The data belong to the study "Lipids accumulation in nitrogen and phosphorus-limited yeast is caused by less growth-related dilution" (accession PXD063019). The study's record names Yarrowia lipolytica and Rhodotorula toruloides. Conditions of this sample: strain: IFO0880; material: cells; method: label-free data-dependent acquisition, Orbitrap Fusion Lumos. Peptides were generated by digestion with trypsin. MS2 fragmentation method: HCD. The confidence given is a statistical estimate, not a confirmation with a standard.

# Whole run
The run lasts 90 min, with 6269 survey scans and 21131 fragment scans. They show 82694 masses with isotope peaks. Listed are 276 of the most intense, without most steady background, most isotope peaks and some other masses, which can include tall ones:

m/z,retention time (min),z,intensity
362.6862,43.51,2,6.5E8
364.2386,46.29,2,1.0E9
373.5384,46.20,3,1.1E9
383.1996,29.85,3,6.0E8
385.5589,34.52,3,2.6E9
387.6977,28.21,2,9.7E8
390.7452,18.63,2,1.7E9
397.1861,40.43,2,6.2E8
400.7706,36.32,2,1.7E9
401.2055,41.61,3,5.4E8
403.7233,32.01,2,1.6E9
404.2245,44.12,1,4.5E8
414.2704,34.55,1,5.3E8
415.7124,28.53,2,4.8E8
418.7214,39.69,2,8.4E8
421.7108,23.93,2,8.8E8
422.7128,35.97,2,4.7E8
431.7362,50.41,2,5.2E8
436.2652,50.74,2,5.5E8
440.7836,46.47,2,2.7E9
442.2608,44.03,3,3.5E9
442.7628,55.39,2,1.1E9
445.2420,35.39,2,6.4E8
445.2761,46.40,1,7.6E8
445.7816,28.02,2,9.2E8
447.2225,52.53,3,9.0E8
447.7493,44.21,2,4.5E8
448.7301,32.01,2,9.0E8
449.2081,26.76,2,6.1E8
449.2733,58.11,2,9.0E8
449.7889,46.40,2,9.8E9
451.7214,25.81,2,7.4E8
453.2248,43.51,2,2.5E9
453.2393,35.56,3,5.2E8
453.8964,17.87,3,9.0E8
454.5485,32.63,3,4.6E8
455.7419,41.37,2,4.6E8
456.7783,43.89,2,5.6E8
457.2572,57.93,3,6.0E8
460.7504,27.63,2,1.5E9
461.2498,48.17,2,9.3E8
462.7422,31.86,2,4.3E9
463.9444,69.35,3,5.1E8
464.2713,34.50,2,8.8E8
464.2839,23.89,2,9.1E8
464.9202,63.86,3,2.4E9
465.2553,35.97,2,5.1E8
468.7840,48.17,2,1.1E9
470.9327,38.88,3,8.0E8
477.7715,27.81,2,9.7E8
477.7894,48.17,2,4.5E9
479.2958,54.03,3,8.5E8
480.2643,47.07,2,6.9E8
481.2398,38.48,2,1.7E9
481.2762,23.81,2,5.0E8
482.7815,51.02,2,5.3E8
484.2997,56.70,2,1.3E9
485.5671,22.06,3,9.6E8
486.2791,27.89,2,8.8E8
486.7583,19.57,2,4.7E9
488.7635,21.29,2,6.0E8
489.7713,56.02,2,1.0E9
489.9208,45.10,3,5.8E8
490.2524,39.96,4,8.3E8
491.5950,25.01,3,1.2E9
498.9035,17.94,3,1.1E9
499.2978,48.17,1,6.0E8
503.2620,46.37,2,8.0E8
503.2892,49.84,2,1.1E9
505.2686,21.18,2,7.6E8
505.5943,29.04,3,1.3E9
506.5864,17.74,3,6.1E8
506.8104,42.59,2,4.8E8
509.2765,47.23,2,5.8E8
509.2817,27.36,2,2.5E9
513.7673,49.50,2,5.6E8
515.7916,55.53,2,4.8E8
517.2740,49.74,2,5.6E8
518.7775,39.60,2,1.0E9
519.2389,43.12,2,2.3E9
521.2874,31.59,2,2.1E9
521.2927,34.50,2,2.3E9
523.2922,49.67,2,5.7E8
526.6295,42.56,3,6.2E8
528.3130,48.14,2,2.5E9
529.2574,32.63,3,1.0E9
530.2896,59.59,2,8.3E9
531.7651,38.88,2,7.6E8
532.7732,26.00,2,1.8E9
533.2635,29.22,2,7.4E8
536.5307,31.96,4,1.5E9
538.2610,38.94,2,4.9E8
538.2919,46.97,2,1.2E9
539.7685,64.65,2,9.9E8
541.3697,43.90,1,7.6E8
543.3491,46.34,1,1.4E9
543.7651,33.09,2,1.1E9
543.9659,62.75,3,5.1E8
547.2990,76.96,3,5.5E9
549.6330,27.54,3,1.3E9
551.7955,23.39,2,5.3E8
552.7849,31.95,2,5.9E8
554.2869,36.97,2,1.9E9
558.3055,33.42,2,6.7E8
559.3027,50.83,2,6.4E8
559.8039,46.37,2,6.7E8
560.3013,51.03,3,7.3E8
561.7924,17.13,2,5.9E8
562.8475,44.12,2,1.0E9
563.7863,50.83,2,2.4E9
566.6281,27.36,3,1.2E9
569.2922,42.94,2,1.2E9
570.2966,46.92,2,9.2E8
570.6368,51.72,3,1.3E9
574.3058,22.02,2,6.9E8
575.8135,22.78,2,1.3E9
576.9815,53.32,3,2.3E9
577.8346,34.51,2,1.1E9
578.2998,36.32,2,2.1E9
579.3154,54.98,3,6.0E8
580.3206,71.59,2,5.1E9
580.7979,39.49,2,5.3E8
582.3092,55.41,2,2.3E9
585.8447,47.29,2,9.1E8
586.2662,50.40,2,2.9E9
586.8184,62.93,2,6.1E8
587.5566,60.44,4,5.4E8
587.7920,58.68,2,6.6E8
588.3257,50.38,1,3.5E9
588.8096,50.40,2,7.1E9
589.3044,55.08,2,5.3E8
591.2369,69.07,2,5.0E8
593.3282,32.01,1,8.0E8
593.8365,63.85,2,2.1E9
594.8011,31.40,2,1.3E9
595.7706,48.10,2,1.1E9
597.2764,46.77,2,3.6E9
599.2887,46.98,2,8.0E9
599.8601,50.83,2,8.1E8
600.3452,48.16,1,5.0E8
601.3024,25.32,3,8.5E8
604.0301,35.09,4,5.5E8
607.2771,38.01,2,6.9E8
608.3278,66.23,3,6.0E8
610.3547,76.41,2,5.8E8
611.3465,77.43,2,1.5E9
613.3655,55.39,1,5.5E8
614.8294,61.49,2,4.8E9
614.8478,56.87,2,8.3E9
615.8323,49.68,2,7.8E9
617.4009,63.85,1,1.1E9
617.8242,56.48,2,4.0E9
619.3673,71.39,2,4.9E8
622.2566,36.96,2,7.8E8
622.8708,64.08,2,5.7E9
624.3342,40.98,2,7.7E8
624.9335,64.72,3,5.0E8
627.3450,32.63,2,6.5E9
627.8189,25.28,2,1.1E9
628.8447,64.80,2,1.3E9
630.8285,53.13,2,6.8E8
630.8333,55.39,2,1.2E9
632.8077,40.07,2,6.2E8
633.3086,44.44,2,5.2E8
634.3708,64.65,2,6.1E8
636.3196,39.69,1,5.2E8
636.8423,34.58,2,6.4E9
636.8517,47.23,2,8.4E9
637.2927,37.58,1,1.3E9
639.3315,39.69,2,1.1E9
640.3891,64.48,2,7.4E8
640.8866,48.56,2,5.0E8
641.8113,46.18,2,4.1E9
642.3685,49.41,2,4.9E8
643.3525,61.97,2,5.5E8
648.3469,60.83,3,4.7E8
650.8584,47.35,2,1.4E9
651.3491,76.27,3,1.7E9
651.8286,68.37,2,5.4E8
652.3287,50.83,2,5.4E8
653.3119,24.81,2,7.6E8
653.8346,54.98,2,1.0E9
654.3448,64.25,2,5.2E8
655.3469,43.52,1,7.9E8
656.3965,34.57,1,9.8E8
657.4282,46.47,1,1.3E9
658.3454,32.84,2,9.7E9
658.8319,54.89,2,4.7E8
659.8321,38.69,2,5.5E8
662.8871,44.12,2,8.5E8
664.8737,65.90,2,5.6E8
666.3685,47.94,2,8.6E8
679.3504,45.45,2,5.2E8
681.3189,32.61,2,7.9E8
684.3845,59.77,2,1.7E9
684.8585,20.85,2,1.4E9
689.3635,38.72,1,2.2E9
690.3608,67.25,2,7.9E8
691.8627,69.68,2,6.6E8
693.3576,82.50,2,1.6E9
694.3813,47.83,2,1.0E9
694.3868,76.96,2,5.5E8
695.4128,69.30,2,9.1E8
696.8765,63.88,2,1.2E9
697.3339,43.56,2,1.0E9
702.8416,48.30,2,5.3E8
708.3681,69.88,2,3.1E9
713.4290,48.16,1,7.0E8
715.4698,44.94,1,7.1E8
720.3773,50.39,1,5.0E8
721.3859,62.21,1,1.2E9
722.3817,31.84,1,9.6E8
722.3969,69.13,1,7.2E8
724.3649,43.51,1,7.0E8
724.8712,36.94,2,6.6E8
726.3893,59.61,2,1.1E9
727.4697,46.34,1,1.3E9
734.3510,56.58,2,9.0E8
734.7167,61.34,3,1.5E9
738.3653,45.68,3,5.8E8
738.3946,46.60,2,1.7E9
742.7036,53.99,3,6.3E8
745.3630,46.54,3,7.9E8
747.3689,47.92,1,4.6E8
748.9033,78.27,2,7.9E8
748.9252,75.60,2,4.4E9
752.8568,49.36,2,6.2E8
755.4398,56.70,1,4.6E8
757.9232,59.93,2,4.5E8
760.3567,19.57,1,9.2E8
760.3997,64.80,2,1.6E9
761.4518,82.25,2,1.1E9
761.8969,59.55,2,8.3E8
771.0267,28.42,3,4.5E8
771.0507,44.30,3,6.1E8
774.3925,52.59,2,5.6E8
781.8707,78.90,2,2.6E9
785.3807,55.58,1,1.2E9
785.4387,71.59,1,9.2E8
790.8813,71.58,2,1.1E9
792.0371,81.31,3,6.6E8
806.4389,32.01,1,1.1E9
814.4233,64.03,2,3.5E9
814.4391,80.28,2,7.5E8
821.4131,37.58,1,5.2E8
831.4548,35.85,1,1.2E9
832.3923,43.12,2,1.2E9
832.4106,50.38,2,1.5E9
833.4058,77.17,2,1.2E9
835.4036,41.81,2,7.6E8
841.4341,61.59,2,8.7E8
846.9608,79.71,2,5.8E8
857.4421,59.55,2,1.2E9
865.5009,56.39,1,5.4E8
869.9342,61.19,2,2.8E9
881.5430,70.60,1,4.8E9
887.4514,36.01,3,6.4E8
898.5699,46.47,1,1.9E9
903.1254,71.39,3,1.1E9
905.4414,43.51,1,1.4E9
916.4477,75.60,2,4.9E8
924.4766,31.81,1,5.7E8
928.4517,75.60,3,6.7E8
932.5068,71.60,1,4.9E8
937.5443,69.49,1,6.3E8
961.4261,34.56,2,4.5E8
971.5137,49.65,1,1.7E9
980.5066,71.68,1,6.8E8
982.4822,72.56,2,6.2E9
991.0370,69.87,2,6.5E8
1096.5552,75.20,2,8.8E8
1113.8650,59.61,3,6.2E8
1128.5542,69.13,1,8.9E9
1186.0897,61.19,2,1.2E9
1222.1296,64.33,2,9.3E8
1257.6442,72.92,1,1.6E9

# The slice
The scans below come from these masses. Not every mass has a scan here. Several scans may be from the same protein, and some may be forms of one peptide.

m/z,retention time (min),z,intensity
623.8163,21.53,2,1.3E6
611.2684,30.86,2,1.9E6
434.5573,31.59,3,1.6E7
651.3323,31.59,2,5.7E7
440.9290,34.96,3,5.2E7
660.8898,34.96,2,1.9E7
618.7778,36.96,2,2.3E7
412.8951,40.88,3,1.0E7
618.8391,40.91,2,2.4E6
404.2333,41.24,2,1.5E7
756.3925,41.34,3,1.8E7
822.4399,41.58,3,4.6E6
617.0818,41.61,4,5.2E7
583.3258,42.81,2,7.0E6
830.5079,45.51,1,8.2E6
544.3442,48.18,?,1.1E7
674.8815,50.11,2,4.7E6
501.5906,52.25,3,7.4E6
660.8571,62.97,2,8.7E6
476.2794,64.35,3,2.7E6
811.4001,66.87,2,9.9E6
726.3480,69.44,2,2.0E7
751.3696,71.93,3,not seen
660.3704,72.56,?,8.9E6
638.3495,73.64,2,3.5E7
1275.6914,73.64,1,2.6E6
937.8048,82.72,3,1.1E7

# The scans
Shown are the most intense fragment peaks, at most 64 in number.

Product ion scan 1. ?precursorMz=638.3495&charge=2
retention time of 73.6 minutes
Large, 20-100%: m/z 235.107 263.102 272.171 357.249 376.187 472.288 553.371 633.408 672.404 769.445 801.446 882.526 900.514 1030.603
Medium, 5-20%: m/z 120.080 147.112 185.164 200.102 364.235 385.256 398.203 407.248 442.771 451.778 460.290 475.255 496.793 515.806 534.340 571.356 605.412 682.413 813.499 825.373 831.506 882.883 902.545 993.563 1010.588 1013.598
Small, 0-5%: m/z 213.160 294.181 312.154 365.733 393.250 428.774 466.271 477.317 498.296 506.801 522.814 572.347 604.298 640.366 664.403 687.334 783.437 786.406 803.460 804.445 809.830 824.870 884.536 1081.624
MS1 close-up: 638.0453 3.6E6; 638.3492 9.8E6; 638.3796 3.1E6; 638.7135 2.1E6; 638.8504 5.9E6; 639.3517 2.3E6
What each peak is:
y2 +PR	272.171
y3 +I	385.256
y4 +S	472.288
y5 +V	571.356
y6 +T	672.404
y7 +E	801.446
y8 +V	900.514
y9 +I	1013.598
b2 +DF	263.102
b3 +I	376.187
b4 +V	475.255
b5 +E	604.298
y7-H2O	783.437
y9-H2O++	498.296
b6-H2O	687.334
b7-H2O	786.406
a2	235.107
int. IV-CO	185.164
int. IV	213.160
F immonium	120.080
Best match: DFIVETVSIPR
Reliability: confident, 99%
Close rivals: none close
Protein: K Homology domain-containing protein (FGENESH: predicted gene_6.283, A0A0K3CG51)

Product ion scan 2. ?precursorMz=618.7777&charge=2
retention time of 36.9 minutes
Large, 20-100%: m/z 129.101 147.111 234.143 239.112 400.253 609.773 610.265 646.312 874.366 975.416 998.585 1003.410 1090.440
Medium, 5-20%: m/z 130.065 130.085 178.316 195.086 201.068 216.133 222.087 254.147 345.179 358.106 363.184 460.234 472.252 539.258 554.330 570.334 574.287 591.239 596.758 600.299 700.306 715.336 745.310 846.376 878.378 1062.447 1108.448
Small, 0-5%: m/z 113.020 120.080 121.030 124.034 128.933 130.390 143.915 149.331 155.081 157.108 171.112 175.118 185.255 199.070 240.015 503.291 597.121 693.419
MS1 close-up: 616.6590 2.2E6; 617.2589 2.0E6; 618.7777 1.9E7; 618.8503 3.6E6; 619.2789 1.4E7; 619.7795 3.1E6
What each peak is:
y1 +K	147.111
y2 +S	234.143
y3 +E	363.184
y4 +C[+125.0477]	591.239
y6 +TW	878.378
b4	460.234
b5 +W	646.312
b6 +C[+125.0477]	874.366
b7 +E	1003.410
b8 +S	1090.440
y1-H2O	129.101
y1-NH3	130.085
y2-H2O	216.133
y3-H2O	345.179
y8-H2O	1062.447
a6	846.376
a7	975.416
precursor-H2O++	609.773
precursor-NH3++	610.265
int. C[+125.0477]E	358.106
Best match: RAMTWC[+125.0477]ESK
Reliability: confident, 99%
Close rivals: none close
Protein: RHTO0S10e06502g1_1 (AAT19DRAFT_14633, A0A061B732)

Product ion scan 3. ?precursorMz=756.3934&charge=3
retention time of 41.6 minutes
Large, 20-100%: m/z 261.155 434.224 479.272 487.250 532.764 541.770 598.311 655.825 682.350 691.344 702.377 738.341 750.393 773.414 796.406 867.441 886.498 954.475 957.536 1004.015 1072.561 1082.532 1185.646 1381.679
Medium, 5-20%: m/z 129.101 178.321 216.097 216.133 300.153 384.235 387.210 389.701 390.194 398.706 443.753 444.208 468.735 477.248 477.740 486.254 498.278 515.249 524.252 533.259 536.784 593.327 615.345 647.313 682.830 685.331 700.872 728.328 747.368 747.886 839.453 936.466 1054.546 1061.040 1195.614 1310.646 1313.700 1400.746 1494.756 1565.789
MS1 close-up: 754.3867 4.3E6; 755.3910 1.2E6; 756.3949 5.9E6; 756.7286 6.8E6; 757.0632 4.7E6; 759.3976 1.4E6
What each peak is:
y2 +NK	261.155
y3 +E	390.194
y4 +P	487.250
y5 +K	615.345
y6 +S	702.377
y7 +A	773.414
y7++	387.210
y8 +L	886.498
y8++	443.753
y9 +A	957.536
y9++	479.272
y10 +D	1072.561
y10++	536.784
y11 +L	1185.646
y11++	593.327
y12 +Q	1313.700
y13 +S	1400.746
y13++	700.872
b4	384.235
b5 +N	498.278
b8 +PSN	796.406
b8++	398.706
b9 +A	867.441
b9++	434.224
b10 +S	954.475
b10++	477.740
b11 +Q	1082.532
b11++	541.770
b12 +L	1195.614
b12++	598.311
b13 +D	1310.646
b13++	655.825
b14 +A	1381.679
b14++	691.344
b15 +L	1494.756
b15++	747.886
b16 +A	1565.789
b20++	1004.015
b21++ +N	1061.040
y1-H2O	129.101
y10-H2O	1054.546
b8-H2O++	389.701
b10-H2O	936.466
b10-H2O++	468.735
b11-H2O++	532.764
b11-NH3++	533.259
b13-NH3++	647.313
b14-NH3++	682.830
a9	839.453
precursor-H2O+++	750.393
int. SQ	216.097
int. SK	216.133
int. LDA	300.153
int. SQLD	444.208
Best match: AGVRNPSNASQLDALASKPENK
Reliability: confident, 99%
Close rivals: none close
Protein: Short-chain dehydrogenase/reductase SDR family protein (FGENESH: predicted gene_1.829, A0A0K3C7Y8)

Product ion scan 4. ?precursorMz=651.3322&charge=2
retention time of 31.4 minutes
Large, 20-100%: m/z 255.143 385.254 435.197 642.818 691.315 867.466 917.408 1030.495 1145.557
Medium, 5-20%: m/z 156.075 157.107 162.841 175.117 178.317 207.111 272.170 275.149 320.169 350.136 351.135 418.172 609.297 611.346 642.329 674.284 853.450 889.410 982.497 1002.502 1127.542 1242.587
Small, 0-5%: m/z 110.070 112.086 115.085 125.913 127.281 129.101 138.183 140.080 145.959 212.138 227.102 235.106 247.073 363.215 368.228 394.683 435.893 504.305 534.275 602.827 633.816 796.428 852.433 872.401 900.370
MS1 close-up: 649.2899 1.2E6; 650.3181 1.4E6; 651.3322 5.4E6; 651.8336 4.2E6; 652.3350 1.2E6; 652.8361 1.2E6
What each peak is:
y1 +R	175.117
y2 +P	272.170
y3 +L	385.254
y5 +PE	611.346
y7 +AN	796.428
y8 +A	867.466
y9 +D	982.497
y10 +Y	1145.557
b2 +RY	320.169
b3 +D	435.197
b6 +AAN	691.315
b7++ +P	394.683
b8 +E	917.408
b9 +L	1030.495
b10 +P	1127.542
y1-H2O	157.107
y2-NH3	255.143
y3-NH3	368.228
b3-NH3	418.172
b6-NH3	674.284
b8-NH3	900.370
a8	889.410
a9	1002.502
precursor-H2O++	642.329
precursor-NH3++	642.818
int. PE	227.102
int. YDA	350.136
R-NH3 immonium	112.086
Best match: RYDAANPELPR
Reliability: confident, 99%
Close rivals: none close
Protein: DDT domain-containing protein (AAT19DRAFT_12960, A0A2T0AD58)

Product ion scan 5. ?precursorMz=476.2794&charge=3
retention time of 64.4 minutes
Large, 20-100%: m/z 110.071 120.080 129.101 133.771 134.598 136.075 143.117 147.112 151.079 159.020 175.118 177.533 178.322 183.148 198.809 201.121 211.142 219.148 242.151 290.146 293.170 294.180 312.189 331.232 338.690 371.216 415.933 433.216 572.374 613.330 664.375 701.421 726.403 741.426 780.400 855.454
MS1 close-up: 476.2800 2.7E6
What each peak is: -
Best match: no peptide assigned

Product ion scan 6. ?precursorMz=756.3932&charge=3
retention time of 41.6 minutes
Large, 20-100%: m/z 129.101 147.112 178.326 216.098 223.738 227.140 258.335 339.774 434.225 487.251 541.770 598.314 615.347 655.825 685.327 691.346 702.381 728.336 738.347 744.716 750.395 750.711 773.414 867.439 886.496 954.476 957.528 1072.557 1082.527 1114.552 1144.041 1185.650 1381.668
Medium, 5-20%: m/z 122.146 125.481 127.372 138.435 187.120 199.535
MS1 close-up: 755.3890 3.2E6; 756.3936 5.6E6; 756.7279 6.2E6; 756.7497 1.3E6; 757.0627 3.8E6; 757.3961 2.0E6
Same precursor as scan 3 and at about the same time. The peaks in common include that scan's y4, y5, y6, y7, y8, y9, y10 and y11.
What each peak is:
y1 +K	147.112
y4 +PEN	487.251
y5 +K	615.347
y6 +S	702.381
y7 +A	773.414
y8 +L	886.496
y9 +A	957.528
y10 +D	1072.557
y11 +L	1185.650
b9	867.439
b9++	434.225
b10 +S	954.476
b11 +Q	1082.527
b11++	541.770
b12++ +L	598.314
b13++ +D	655.825
b14 +A	1381.668
b14++	691.346
y1-H2O	129.101
precursor-H2O+++	750.395
precursor-NH3+++	750.711
int. SQ	216.098
Best match: AGVRNPSNASQLDALASKPENK
Reliability: confident, 99%
Close rivals: none close
Protein: Short-chain dehydrogenase/reductase SDR family protein (FGENESH: predicted gene_1.829, A0A0K3C7Y8)

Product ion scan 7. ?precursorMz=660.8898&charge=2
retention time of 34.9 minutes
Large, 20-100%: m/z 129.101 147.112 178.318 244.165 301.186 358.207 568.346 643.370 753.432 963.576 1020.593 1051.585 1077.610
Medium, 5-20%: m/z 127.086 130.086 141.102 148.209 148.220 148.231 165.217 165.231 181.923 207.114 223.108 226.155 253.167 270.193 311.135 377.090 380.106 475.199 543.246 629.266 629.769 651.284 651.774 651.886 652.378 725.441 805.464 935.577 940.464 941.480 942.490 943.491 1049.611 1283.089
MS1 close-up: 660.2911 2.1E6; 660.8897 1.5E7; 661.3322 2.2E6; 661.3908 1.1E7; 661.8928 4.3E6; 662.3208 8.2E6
What each peak is:
y1 +K	147.112
y2 +P	244.165
y3 +G	301.186
y4 +G	358.207
y12	1051.585
b2 +LR	270.193
b8	753.432
b10 +PL	963.576
b11 +G	1020.593
b12 +G	1077.610
y1-H2O	129.101
y1-NH3	130.086
y2-H2O	226.155
b2-NH3	253.167
a8	725.441
a10	935.577
a12	1049.611
precursor-H2O++	651.886
precursor-NH3++	652.378
Best match: LRGAGIGQPLGGPK
Reliability: confident, 99%
Close rivals: none close
Protein: RHTO0S26e02058g1_1 (RHTO0S_26e02058g, A0A061BHI0)

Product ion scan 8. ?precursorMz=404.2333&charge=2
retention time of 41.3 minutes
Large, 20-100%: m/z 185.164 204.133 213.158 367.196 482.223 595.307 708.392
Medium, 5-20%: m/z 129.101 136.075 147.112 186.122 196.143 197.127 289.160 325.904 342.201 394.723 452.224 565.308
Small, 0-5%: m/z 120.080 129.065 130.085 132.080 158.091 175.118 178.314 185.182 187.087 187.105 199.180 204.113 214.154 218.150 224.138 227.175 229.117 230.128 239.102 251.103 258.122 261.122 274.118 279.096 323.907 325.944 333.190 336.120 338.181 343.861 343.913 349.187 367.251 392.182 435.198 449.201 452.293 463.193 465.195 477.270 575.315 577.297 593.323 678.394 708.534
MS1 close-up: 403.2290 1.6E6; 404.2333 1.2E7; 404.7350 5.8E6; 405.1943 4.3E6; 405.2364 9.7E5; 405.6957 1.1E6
What each peak is:
y1 +K	147.112
y2 +G	204.133
y3 +Y	367.196
y4 +D	482.223
y5 +L	595.307
y6 +L	708.392
b2 +VL	213.158
y1-H2O	129.101
y1-NH3	130.085
y2-H2O	186.122
y2-NH3	187.105
y3-H2O	349.187
y4-NH3	465.195
y5-H2O	577.297
a2	185.164
int. LL-CO	199.180
int. LL	227.175
int. LD	229.117
int. DY-CO	251.103
int. DY	279.096
int. DYG	336.120
int. LLD	342.201
int. LDY	392.182
int. LDYG	449.201
Y immonium	136.075
Best match: VLLDYGK
Reliability: confident, 98%
Close rivals: none close
Protein: Pol II transcription elongation factor (AAT19DRAFT_14716, A0A2T0A8N5)

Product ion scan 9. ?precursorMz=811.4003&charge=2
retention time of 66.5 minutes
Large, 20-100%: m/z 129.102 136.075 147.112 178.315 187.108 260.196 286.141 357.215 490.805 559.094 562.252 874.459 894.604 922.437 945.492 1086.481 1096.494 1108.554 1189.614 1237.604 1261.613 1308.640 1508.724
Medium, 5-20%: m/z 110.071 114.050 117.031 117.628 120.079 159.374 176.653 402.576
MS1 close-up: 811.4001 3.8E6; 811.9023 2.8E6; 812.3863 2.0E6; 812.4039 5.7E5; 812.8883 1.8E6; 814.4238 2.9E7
What each peak is:
y1 +K	147.112
y8	874.459
y9 +A	945.492
y10 +Y	1108.554
y11 +E	1237.604
y14 +GDV	1508.724
b3 +IGD	286.141
y1-H2O	129.102
y2-NH3	187.108
Y immonium	136.075
Best match: IGDVEYADEALELGK
Reliability: confident, 99%
Close rivals: none close
Protein: BY PROTMAP: gi|472587037|gb|EMS24536.1| pseudouridine synthase [Rhodosporidium toruloides NP11] (FGENESH: predicted gene_2.358, A0A0K3C8Y5)

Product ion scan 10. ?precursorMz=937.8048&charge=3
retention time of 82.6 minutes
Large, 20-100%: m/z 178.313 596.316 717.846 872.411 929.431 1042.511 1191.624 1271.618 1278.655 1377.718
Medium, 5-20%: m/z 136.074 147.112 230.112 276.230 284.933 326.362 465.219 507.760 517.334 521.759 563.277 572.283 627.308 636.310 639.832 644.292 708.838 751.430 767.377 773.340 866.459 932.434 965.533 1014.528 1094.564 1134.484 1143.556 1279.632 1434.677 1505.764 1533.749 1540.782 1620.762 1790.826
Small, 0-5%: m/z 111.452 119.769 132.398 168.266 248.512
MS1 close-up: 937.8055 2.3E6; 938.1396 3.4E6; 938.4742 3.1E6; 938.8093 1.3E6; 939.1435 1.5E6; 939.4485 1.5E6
What each peak is:
y1 +K	147.112
y5	517.334
y7 +SF	751.430
y8 +D	866.459
y9 +V	965.533
y10 +E	1094.564
y11 +P	1191.624
y11++	596.316
y12 +S	1278.655
y12++	639.832
y13 +V	1377.718
y14 +Y	1540.782
b6	644.292
b7 +E	773.340
b8 +V	872.411
b9 +G	929.431
b9++	465.219
b10 +I	1042.511
b10++	521.759
b11 +T	1143.556
b11++	572.283
b12 +Q	1271.618
b12++	636.310
b13 +Y	1434.677
b13++	717.846
b14 +V	1533.749
b14++	767.377
b15 +S	1620.762
b11-H2O++	563.277
b12-H2O++	627.308
b13-H2O++	708.838
int. TQ	230.112
Y immonium	136.074
Best match: RAATEDEVGITQYVSPEVDSFSGIIK
Reliability: confident, 99%
Close rivals: none close
Protein: BY PROTMAP: gi|472587037|gb|EMS24536.1| pseudouridine synthase [Rhodosporidium toruloides NP11] (FGENESH: predicted gene_2.358, A0A0K3C8Y5)

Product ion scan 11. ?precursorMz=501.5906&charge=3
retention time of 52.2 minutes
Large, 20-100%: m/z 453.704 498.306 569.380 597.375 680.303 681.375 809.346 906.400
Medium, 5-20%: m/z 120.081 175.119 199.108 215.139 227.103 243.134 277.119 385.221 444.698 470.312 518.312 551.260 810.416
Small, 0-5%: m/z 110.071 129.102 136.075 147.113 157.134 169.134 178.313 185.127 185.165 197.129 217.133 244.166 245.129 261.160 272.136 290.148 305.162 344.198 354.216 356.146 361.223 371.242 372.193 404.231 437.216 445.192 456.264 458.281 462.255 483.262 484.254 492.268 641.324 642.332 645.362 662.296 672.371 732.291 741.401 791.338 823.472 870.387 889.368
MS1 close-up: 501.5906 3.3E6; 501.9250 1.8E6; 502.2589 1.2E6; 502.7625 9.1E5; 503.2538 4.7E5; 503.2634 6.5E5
What each peak is:
y1 +R	175.119
y2 +D	290.148
y3 +F	437.216
y4 +N	551.260
y5 +E	680.303
y6 +E	809.346
y7 +P	906.400
y7++	453.704
b2 +RD	272.136
b3 +L	385.221
b4 +L	498.306
b5 +V	597.375
b7 +PE	823.472
y5-H2O	662.296
y6-H2O	791.338
y7-NH3	889.368
y7-H2O++	444.698
y7-NH3++	445.192
a4	470.312
a5	569.380
int. VP-CO	169.134
int. VP	197.129
int. PE-CO	199.108
int. PE	227.103
int. PEE	356.146
int. PEENFD	732.291
F immonium	120.081
Best match: RDLLVPEENFDR
Reliability: confident, 99%
Close rivals: none close
Protein: DDT domain-containing protein (AAT19DRAFT_12960, A0A2T0AD58)

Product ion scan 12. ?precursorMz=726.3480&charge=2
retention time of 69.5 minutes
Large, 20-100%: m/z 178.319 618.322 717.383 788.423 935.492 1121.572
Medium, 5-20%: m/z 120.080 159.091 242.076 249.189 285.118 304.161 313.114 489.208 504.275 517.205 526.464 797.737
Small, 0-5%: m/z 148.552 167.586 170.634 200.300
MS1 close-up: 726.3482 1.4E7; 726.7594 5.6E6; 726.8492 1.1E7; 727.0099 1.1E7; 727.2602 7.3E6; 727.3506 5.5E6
What each peak is:
y2 +ER	304.161
y4 +SL	504.275
y5 +N	618.322
y6 +V	717.383
y7 +A	788.423
y8 +F	935.492
y9 +W	1121.572
b5	517.205
b3-H2O	242.076
b4-H2O	313.114
a5	489.208
F immonium	120.080
W immonium	159.091
Best match: GDSAWFAVNSLER
Reliability: confident, 99%
Close rivals: none close
Protein: Pol II transcription elongation factor (AAT19DRAFT_14716, A0A2T0A8N5)

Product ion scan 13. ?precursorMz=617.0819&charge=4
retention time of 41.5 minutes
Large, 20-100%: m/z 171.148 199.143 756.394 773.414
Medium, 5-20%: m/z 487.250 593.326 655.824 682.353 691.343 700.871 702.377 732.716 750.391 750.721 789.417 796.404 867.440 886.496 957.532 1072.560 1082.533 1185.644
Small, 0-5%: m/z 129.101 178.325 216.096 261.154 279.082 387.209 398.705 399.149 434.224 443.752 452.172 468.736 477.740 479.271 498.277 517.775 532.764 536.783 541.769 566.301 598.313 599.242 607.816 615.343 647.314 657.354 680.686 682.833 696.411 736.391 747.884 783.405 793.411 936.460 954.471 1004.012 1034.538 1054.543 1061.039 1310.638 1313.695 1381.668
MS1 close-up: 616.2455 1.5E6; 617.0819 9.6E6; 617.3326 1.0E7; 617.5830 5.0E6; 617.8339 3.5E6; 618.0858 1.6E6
Against scan 3, the neutral mass is about 198.14 Da heavier. The peaks in common include scan 3's y9, y9++, y10, y10++, y11, y11++, y12 and y13++. Shifted by that mass: that scan's b5 to 696.411 (b7 here).
What each peak is:
y2 +NK	261.154
y4 +PE	487.250
y5 +K	615.343
y6 +S	702.377
y7 +A	773.414
y7++	387.209
y8 +L	886.496
y8++	443.752
y9 +A	957.532
y9++	479.271
y10 +D	1072.560
y10++	536.783
y11 +L	1185.644
y11++	593.326
y12 +Q	1313.695
y12++	657.354
y13++ +S	700.871
y14++ +A	736.391
y15++ +N	793.411
y19+++	680.686
y21+++ +GV	732.716
y22+++ +A	756.394
y23+++ +V	789.417
b2 +VV	199.143
b7	696.411
y1-H2O	129.101
y5-NH3	598.313
y10-H2O	1054.543
a2	171.148
int. SQ	216.096
Best match: VVAGVRNPSNASQLDALASKPENK
Reliability: confident, 99%
Close rivals: none close
Protein: Short-chain dehydrogenase/reductase SDR family protein (FGENESH: predicted gene_1.829, A0A0K3C7Y8)

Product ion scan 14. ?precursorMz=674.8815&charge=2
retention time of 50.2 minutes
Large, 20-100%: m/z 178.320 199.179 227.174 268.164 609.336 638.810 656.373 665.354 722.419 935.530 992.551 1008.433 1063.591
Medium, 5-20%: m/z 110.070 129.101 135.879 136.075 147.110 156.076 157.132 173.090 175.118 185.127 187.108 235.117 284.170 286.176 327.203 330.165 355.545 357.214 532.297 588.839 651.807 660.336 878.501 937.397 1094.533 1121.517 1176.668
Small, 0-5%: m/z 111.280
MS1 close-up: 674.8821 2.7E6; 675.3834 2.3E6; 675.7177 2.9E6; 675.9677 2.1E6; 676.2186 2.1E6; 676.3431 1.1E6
What each peak is:
y1 +R	175.118
y9	992.551
y10 +A	1063.591
y10++	532.297
y11 +L	1176.668
y11++	588.839
b2 +TA	173.090
b3 +L	286.176
b4 +A	357.214
b3-H2O	268.164
int. AL-CO	157.132
int. AL	185.127
Best match: TALALDAPNPLPR
Reliability: likely, 70%
Close rivals: anything else (unlikely, 30%)
Protein: a variant or close relative of tRNA (uracil-O(2)-)-methyltransferase (FGENESH: predicted gene_5.300, A0A0K3CAW9), if the peptide is right

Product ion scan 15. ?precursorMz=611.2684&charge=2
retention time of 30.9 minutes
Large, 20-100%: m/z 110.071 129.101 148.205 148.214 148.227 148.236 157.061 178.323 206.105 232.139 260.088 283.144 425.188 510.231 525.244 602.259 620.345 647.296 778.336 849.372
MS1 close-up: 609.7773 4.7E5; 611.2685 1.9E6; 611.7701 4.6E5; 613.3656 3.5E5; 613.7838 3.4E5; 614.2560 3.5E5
What each peak is:
y2 +GR	232.139
y4 +YD	510.231
y5 +H	647.296
y6 +M	778.336
y7 +A	849.372
y7++	425.188
y9++ +SL	525.244
b3 +GDS	260.088
precursor-H2O++	602.259
H immonium	110.071
Best match: GDSLAMHYDGR
Reliability: confident, 99%
Close rivals: none close
Protein: peptidylprolyl isomerase (FGENESH: predicted gene_8.368, A0A0K3CJ25)

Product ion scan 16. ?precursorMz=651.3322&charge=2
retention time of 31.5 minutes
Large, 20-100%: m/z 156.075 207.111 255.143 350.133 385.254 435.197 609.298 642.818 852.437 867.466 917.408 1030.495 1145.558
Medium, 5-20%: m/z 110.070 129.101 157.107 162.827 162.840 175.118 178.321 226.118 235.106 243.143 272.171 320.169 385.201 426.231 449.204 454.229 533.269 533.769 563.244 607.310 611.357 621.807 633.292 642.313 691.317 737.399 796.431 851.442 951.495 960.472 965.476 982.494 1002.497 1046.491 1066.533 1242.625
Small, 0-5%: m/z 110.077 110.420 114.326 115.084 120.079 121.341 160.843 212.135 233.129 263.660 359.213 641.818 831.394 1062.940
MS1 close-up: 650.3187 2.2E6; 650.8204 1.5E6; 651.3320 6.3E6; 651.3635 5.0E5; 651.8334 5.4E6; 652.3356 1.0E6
Same precursor as scan 4 and at about the same time. Shared peaks include that scan's y1, y2, y3, y5, y7, y8, y9 and y10.
What each peak is:
y1 +R	175.118
y2 +P	272.171
y3 +L	385.254
y5 +PE	611.357
y7 +AN	796.431
y8 +A	867.466
y9 +D	982.494
y10 +Y	1145.558
b2 +RY	320.169
b3 +D	435.197
b6 +AAN	691.317
b8 +PE	917.408
b9 +L	1030.495
y1-H2O	157.107
y2-NH3	255.143
y9-NH3	965.476
a9	1002.497
precursor-NH3++	642.818
int. YDA	350.133
int. NPEL	454.229
Best match: RYDAANPELPR
Reliability: confident, 99%
Close rivals: none close
Protein: DDT domain-containing protein (AAT19DRAFT_12960, A0A2T0AD58)

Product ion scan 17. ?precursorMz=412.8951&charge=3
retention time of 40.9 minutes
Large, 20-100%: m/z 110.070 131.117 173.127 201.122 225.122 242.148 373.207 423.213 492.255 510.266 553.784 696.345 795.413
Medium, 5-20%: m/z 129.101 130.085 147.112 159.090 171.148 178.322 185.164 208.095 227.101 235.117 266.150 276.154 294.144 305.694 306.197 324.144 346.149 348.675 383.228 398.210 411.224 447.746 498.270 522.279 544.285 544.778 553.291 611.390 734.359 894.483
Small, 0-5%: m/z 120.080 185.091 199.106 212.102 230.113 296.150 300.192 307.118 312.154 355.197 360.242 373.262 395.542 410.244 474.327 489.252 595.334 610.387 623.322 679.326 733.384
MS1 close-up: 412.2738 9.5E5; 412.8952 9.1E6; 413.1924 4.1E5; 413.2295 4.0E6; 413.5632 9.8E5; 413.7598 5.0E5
What each peak is:
y1 +K	147.112
y2 +E	276.154
y3 +P	373.207
y4 +H	510.266
y5 +W	696.345
y5++	348.675
y6 +V	795.413
y6++	398.210
y7 +V	894.483
y7++	447.746
y8++ +T	498.270
b2 +LQ	242.148
y1-H2O	129.101
y1-NH3	130.085
y3-H2O	355.197
y4-H2O	492.255
y5-NH3	679.326
y9-H2O++	553.291
y9-NH3++	553.784
b2-NH3	225.122
int. TV-CO	173.127
int. PE-CO	199.106
int. TV	201.122
int. QT-H2O	212.102
int. PE	227.101
int. QT	230.113
int. HP	235.117
int. WH-CO	296.150
int. TVV	300.192
int. WH	324.144
int. VWH	423.213
int. VVWH	522.279
H immonium	110.070
W immonium	159.090
Best match: LQTVVWHPEK
Reliability: confident, 99%
Close rivals: none close
Protein: Pol II transcription elongation factor (AAT19DRAFT_14716, A0A2T0A8N5)

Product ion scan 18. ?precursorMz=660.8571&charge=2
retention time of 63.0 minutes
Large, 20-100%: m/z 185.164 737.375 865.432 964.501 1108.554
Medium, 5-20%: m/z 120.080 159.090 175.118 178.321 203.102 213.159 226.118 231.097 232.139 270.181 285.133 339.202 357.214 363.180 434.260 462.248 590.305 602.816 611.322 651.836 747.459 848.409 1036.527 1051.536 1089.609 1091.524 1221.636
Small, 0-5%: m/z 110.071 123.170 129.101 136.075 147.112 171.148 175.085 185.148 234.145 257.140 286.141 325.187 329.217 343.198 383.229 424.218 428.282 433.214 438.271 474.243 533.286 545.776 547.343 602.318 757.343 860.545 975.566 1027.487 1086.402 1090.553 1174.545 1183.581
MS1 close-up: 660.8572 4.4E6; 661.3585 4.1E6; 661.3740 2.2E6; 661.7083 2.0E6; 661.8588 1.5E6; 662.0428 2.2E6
What each peak is:
y1 +R	175.118
y2 +G	232.139
y3 +M	363.180
y4 +V	462.248
y5 +Q	590.305
y6 +F	737.375
y7 +Q	865.432
y8 +V	964.501
y9 +S	1051.536
y10 +G	1108.554
y11 +L	1221.636
y11++	611.322
b2 +VL	213.159
b3 +G	270.181
b4 +S	357.214
y7-NH3	848.409
y8-NH3++	474.243
y10-H2O	1090.553
y10-NH3	1091.524
y10-H2O++	545.776
y11-H2O++	602.318
b4-H2O	339.202
b5-H2O	438.271
a2	185.164
a4	329.217
F immonium	120.080
Best match: VLGSVQFQVMGR
Reliability: confident, 99%
Close rivals: none close
Protein: DDT domain-containing protein (AAT19DRAFT_12960, A0A2T0AD58)

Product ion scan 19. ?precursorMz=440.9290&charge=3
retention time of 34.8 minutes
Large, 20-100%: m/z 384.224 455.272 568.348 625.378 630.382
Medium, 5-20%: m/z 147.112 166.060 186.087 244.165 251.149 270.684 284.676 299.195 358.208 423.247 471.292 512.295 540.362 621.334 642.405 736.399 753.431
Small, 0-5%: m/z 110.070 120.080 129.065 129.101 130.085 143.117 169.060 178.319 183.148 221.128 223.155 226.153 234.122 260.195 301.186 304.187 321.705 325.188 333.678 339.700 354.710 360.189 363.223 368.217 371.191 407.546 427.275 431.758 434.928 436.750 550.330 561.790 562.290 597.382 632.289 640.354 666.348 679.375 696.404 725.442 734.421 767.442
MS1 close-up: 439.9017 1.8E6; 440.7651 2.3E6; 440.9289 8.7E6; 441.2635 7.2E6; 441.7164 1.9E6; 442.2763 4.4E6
Same neutral mass as scan 7, in a different charge state and at about the same time. The peaks in common include scan 7's b8, y1, y2, y3 and y4.
What each peak is:
y1 +K	147.112
y2 +P	244.165
y3 +G	301.186
y4 +G	358.208
y5 +L	471.292
y6++ +P	284.676
y7 +Q	696.404
b5	455.272
b7 +IG	625.378
b8 +Q	753.431
y1-H2O	129.101
y1-NH3	130.085
y2-H2O	226.153
y7-NH3	679.375
b7-H2O++	304.187
b8-H2O++	368.217
a5	427.275
a7	597.382
a8	725.442
precursor-H2O+++	434.928
int. GA	129.065
int. GQ	186.087
int. PLGG	325.188
Best match: LRGAGIGQPLGGPK
Reliability: probable, 95%
Close rivals: none close
Protein: RHTO0S26e02058g1_1 (RHTO0S_26e02058g, A0A061BHI0)

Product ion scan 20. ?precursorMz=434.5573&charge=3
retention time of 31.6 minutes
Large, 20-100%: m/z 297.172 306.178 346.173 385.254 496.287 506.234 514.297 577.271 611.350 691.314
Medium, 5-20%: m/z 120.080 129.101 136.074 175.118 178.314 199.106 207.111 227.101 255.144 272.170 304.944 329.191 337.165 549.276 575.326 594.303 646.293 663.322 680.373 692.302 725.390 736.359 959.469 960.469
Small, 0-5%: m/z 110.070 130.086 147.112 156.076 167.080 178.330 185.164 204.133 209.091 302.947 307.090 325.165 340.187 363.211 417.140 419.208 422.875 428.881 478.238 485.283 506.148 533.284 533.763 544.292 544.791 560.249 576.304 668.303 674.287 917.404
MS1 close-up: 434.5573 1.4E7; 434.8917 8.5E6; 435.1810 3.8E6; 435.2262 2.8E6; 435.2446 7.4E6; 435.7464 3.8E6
Same neutral mass as scan 4, in a different charge state and at about the same time. The peaks in common include that scan's b6, b8, y1, y2, y3 and y5.
What each peak is:
y1 +R	175.118
y2 +P	272.170
y3 +L	385.254
y4 +E	514.297
y5 +P	611.350
y5++	306.178
y6 +N	725.390
b4	506.234
b5 +A	577.271
b6 +N	691.314
b8 +PE	917.404
y2-NH3	255.144
y4-H2O	496.287
y5-H2O++	297.172
b5-NH3	560.249
b6-NH3	674.287
a4	478.238
a5	549.276
a6	663.322
precursor-NH3+++	428.881
int. PE-CO	199.106
int. PE-H2O	209.091
int. PE	227.101
int. PEL	340.187
Y immonium	136.074
Best match: RYDAANPELPR
Reliability: confident, 99%
Close rivals: none close
Protein: DDT domain-containing protein (AAT19DRAFT_12960, A0A2T0AD58)

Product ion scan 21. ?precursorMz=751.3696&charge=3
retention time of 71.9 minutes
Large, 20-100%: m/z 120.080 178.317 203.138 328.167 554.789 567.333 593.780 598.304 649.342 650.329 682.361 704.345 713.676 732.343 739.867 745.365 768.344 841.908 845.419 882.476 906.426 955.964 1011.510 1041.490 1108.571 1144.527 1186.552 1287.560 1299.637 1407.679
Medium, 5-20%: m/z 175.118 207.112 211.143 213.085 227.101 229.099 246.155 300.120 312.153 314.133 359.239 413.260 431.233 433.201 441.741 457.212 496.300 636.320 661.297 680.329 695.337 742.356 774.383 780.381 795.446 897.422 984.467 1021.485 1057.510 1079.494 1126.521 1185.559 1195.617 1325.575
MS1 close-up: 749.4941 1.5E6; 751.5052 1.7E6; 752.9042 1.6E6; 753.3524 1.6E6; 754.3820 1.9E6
What each peak is:
y1 +R	175.118
y2 +A	246.155
y3 +L	359.239
y4 +H	496.300
y5 +A	567.333
y6 +D	682.361
y7 +L	795.446
y8 +S	882.476
y8++	441.741
y9 +E	1011.510
y10 +P	1108.571
y10++	554.789
y11++ +S	598.304
y13 +PD	1407.679
y13++	704.345
y14++ +A	739.867
y16++ +GF	841.908
y17++ +E	906.426
y18++ +V	955.964
y19++ +M	1021.485
y20+++ +P	713.676
b2 +IP	211.143
b7	774.383
b8 +A	845.419
b10 +PD	1057.510
b11 +S	1144.527
y13-H2O++	695.337
y17-H2O++	897.422
b11-H2O	1126.521
precursor-H2O+++	745.365
int. PD	213.085
int. PE	227.101
int. PM	229.099
int. PDS	300.120
int. SPE	314.133
int. PMV	328.167
int. PMVE	457.212
int. PMVEGF	661.297
F immonium	120.080
Best match: IPMVEGFAPDSPESLDAHLAR
Reliability: confident, 99%
Close rivals: none close
Protein: RHTO0S27e01552g1_1 (RHTO0S_27e01552g, A0A061BJD8)

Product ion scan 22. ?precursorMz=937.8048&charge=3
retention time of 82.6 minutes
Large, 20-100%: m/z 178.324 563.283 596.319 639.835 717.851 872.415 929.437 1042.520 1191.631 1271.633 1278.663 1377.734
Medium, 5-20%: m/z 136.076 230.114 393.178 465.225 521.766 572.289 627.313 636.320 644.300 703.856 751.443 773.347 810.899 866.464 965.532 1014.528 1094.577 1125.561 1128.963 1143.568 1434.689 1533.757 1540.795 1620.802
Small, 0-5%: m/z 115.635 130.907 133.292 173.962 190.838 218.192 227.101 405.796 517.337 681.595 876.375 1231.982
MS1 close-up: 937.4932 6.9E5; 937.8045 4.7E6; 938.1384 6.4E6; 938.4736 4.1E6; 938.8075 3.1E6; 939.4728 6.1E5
The same precursor as scan 10 and at about the same time. The peaks in common include that scan's y9, y10, y11, y11++, y12, y12++, y13 and y14.
What each peak is:
y5	517.337
y7 +SF	751.443
y8 +D	866.464
y9 +V	965.532
y10 +E	1094.577
y11 +P	1191.631
y11++	596.319
y12 +S	1278.663
y12++	639.835
y13 +V	1377.734
y14 +Y	1540.795
b6	644.300
b7 +E	773.347
b8 +V	872.415
b9 +G	929.437
b9++	465.225
b10 +I	1042.520
b10++	521.766
b11 +T	1143.568
b11++	572.289
b12 +Q	1271.633
b12++	636.320
b13 +Y	1434.689
b13++	717.851
b14 +V	1533.757
b15 +S	1620.802
b15++	810.899
b11-H2O	1125.561
b11-H2O++	563.283
b12-H2O++	627.313
a10	1014.528
int. TQ	230.114
int. TQY	393.178
Y immonium	136.076
Best match: RAATEDEVGITQYVSPEVDSFSGIIK
Reliability: confident, 99%
Close rivals: none close
Protein: BY PROTMAP: gi|472587037|gb|EMS24536.1| pseudouridine synthase [Rhodosporidium toruloides NP11] (FGENESH: predicted gene_2.358, A0A0K3C8Y5)

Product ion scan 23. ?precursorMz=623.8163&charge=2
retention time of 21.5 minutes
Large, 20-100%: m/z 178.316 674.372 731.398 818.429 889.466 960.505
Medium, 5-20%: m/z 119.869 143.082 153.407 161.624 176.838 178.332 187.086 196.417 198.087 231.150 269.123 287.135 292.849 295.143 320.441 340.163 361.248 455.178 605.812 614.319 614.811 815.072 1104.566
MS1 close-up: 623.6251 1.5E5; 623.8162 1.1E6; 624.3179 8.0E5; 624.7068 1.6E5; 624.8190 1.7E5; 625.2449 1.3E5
What each peak is:
y3 +TIK	361.248
y6 +PSE	674.372
y7 +G	731.398
y8 +S	818.429
y9 +A	889.466
y10 +A	960.505
y12 +GS	1104.566
b2 +AA	143.082
b4 +GS	287.135
b4-H2O	269.123
b5-H2O	340.163
precursor-H2O++	614.811
Best match: AAGSAASGPSETIK
Reliability: confident, 99%
Close rivals: none close
Protein: Pol II transcription elongation factor (AAT19DRAFT_14716, A0A2T0A8N5)

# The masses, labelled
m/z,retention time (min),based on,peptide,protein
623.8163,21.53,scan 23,AAGSAASGPSETIK,Pol II transcription elongation factor (A0A2T0A8N5)
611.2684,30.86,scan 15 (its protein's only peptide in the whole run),GDSLAMHYDGR,peptidylprolyl isomerase (A0A0K3CJ25) (rests on one peptide)
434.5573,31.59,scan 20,RYDAANPELPR,DDT domain-containing protein (A0A2T0AD58)
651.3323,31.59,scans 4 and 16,RYDAANPELPR,DDT domain-containing protein (A0A2T0AD58)
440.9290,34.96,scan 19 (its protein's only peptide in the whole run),LRGAGIGQPLGGPK,RHTO0S26e02058g1_1 (A0A061BHI0) (rests on one peptide)
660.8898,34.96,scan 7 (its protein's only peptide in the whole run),LRGAGIGQPLGGPK,RHTO0S26e02058g1_1 (A0A061BHI0) (rests on one peptide)
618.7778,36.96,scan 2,RAMTWC[+125.0477]ESK,RHTO0S10e06502g1_1 (A0A061B732)
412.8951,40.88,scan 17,LQTVVWHPEK,Pol II transcription elongation factor (A0A2T0A8N5)
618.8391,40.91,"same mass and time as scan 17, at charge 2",LQTVVWHPEK,Pol II transcription elongation factor (A0A2T0A8N5)
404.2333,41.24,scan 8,VLLDYGK,Pol II transcription elongation factor (A0A2T0A8N5)
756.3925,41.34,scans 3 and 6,AGVRNPSNASQLDALASKPENK,Short-chain dehydrogenase/reductase SDR family protein (A0A0K3C7Y8)
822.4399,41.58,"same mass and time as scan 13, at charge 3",VVAGVRNPSNASQLDALASKPENK,Short-chain dehydrogenase/reductase SDR family protein (A0A0K3C7Y8)
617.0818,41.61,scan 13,VVAGVRNPSNASQLDALASKPENK,Short-chain dehydrogenase/reductase SDR family protein (A0A0K3C7Y8)
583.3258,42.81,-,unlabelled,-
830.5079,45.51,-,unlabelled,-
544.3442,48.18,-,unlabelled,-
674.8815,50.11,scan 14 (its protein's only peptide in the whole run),TALALDAPNPLPR (uncertain),"a variant or close relative of tRNA (uracil-O(2)-)-methyltransferase (A0A0K3CAW9), if the peptide is right (rests on one peptide)"
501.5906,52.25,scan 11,RDLLVPEENFDR,DDT domain-containing protein (A0A2T0AD58)
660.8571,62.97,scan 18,VLGSVQFQVMGR,DDT domain-containing protein (A0A2T0AD58)
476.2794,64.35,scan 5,unlabelled,-
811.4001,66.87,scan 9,IGDVEYADEALELGK,BY PROTMAP: gi|472587037|gb|EMS24536.1| pseudouridine synthase [Rhodosporidium toruloides NP11] (A0A0K3C8Y5)
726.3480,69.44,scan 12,GDSAWFAVNSLER,Pol II transcription elongation factor (A0A2T0A8N5)
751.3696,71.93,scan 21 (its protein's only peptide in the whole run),IPMVEGFAPDSPESLDAHLAR,RHTO0S27e01552g1_1 (A0A061BJD8) (rests on one peptide)
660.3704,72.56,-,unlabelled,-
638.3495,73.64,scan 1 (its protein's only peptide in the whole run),DFIVETVSIPR,K Homology domain-containing protein (A0A0K3CG51) (rests on one peptide)
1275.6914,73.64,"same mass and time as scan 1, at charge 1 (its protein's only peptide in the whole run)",DFIVETVSIPR,K Homology domain-containing protein (A0A0K3CG51) (rests on one peptide)
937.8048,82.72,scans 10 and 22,RAATEDEVGITQYVSPEVDSFSGIIK,BY PROTMAP: gi|472587037|gb|EMS24536.1| pseudouridine synthase [Rhodosporidium toruloides NP11] (A0A0K3C8Y5)

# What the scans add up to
- Scans 3, 6 and 13: 2 peptides of Short-chain dehydrogenase/reductase SDR family protein (FGENESH: predicted gene_1.829, A0A0K3C7Y8). These scans cover residues 33-56 of its 249 residues.
- Scans 4, 11, 16, 18 and 20: 3 peptides of DDT domain-containing protein (AAT19DRAFT_12960, A0A2T0AD58). These scans cover residues 92-103, 384-395 and 1035-1045 of its 1079 residues.
- Scans 8, 12, 17 and 23: 4 peptides of Pol II transcription elongation factor (AAT19DRAFT_14716, A0A2T0A8N5). These scans cover residues 241-253, 406-415, 746-759 and 1133-1139 of its 1414 residues.
- Scans 9, 10 and 22: 2 peptides of BY PROTMAP: gi|472587037|gb|EMS24536.1| pseudouridine synthase [Rhodosporidium toruloides NP11] (FGENESH: predicted gene_2.358, A0A0K3C8Y5). These scans cover residues 62-87 and 399-413 of its 812 residues.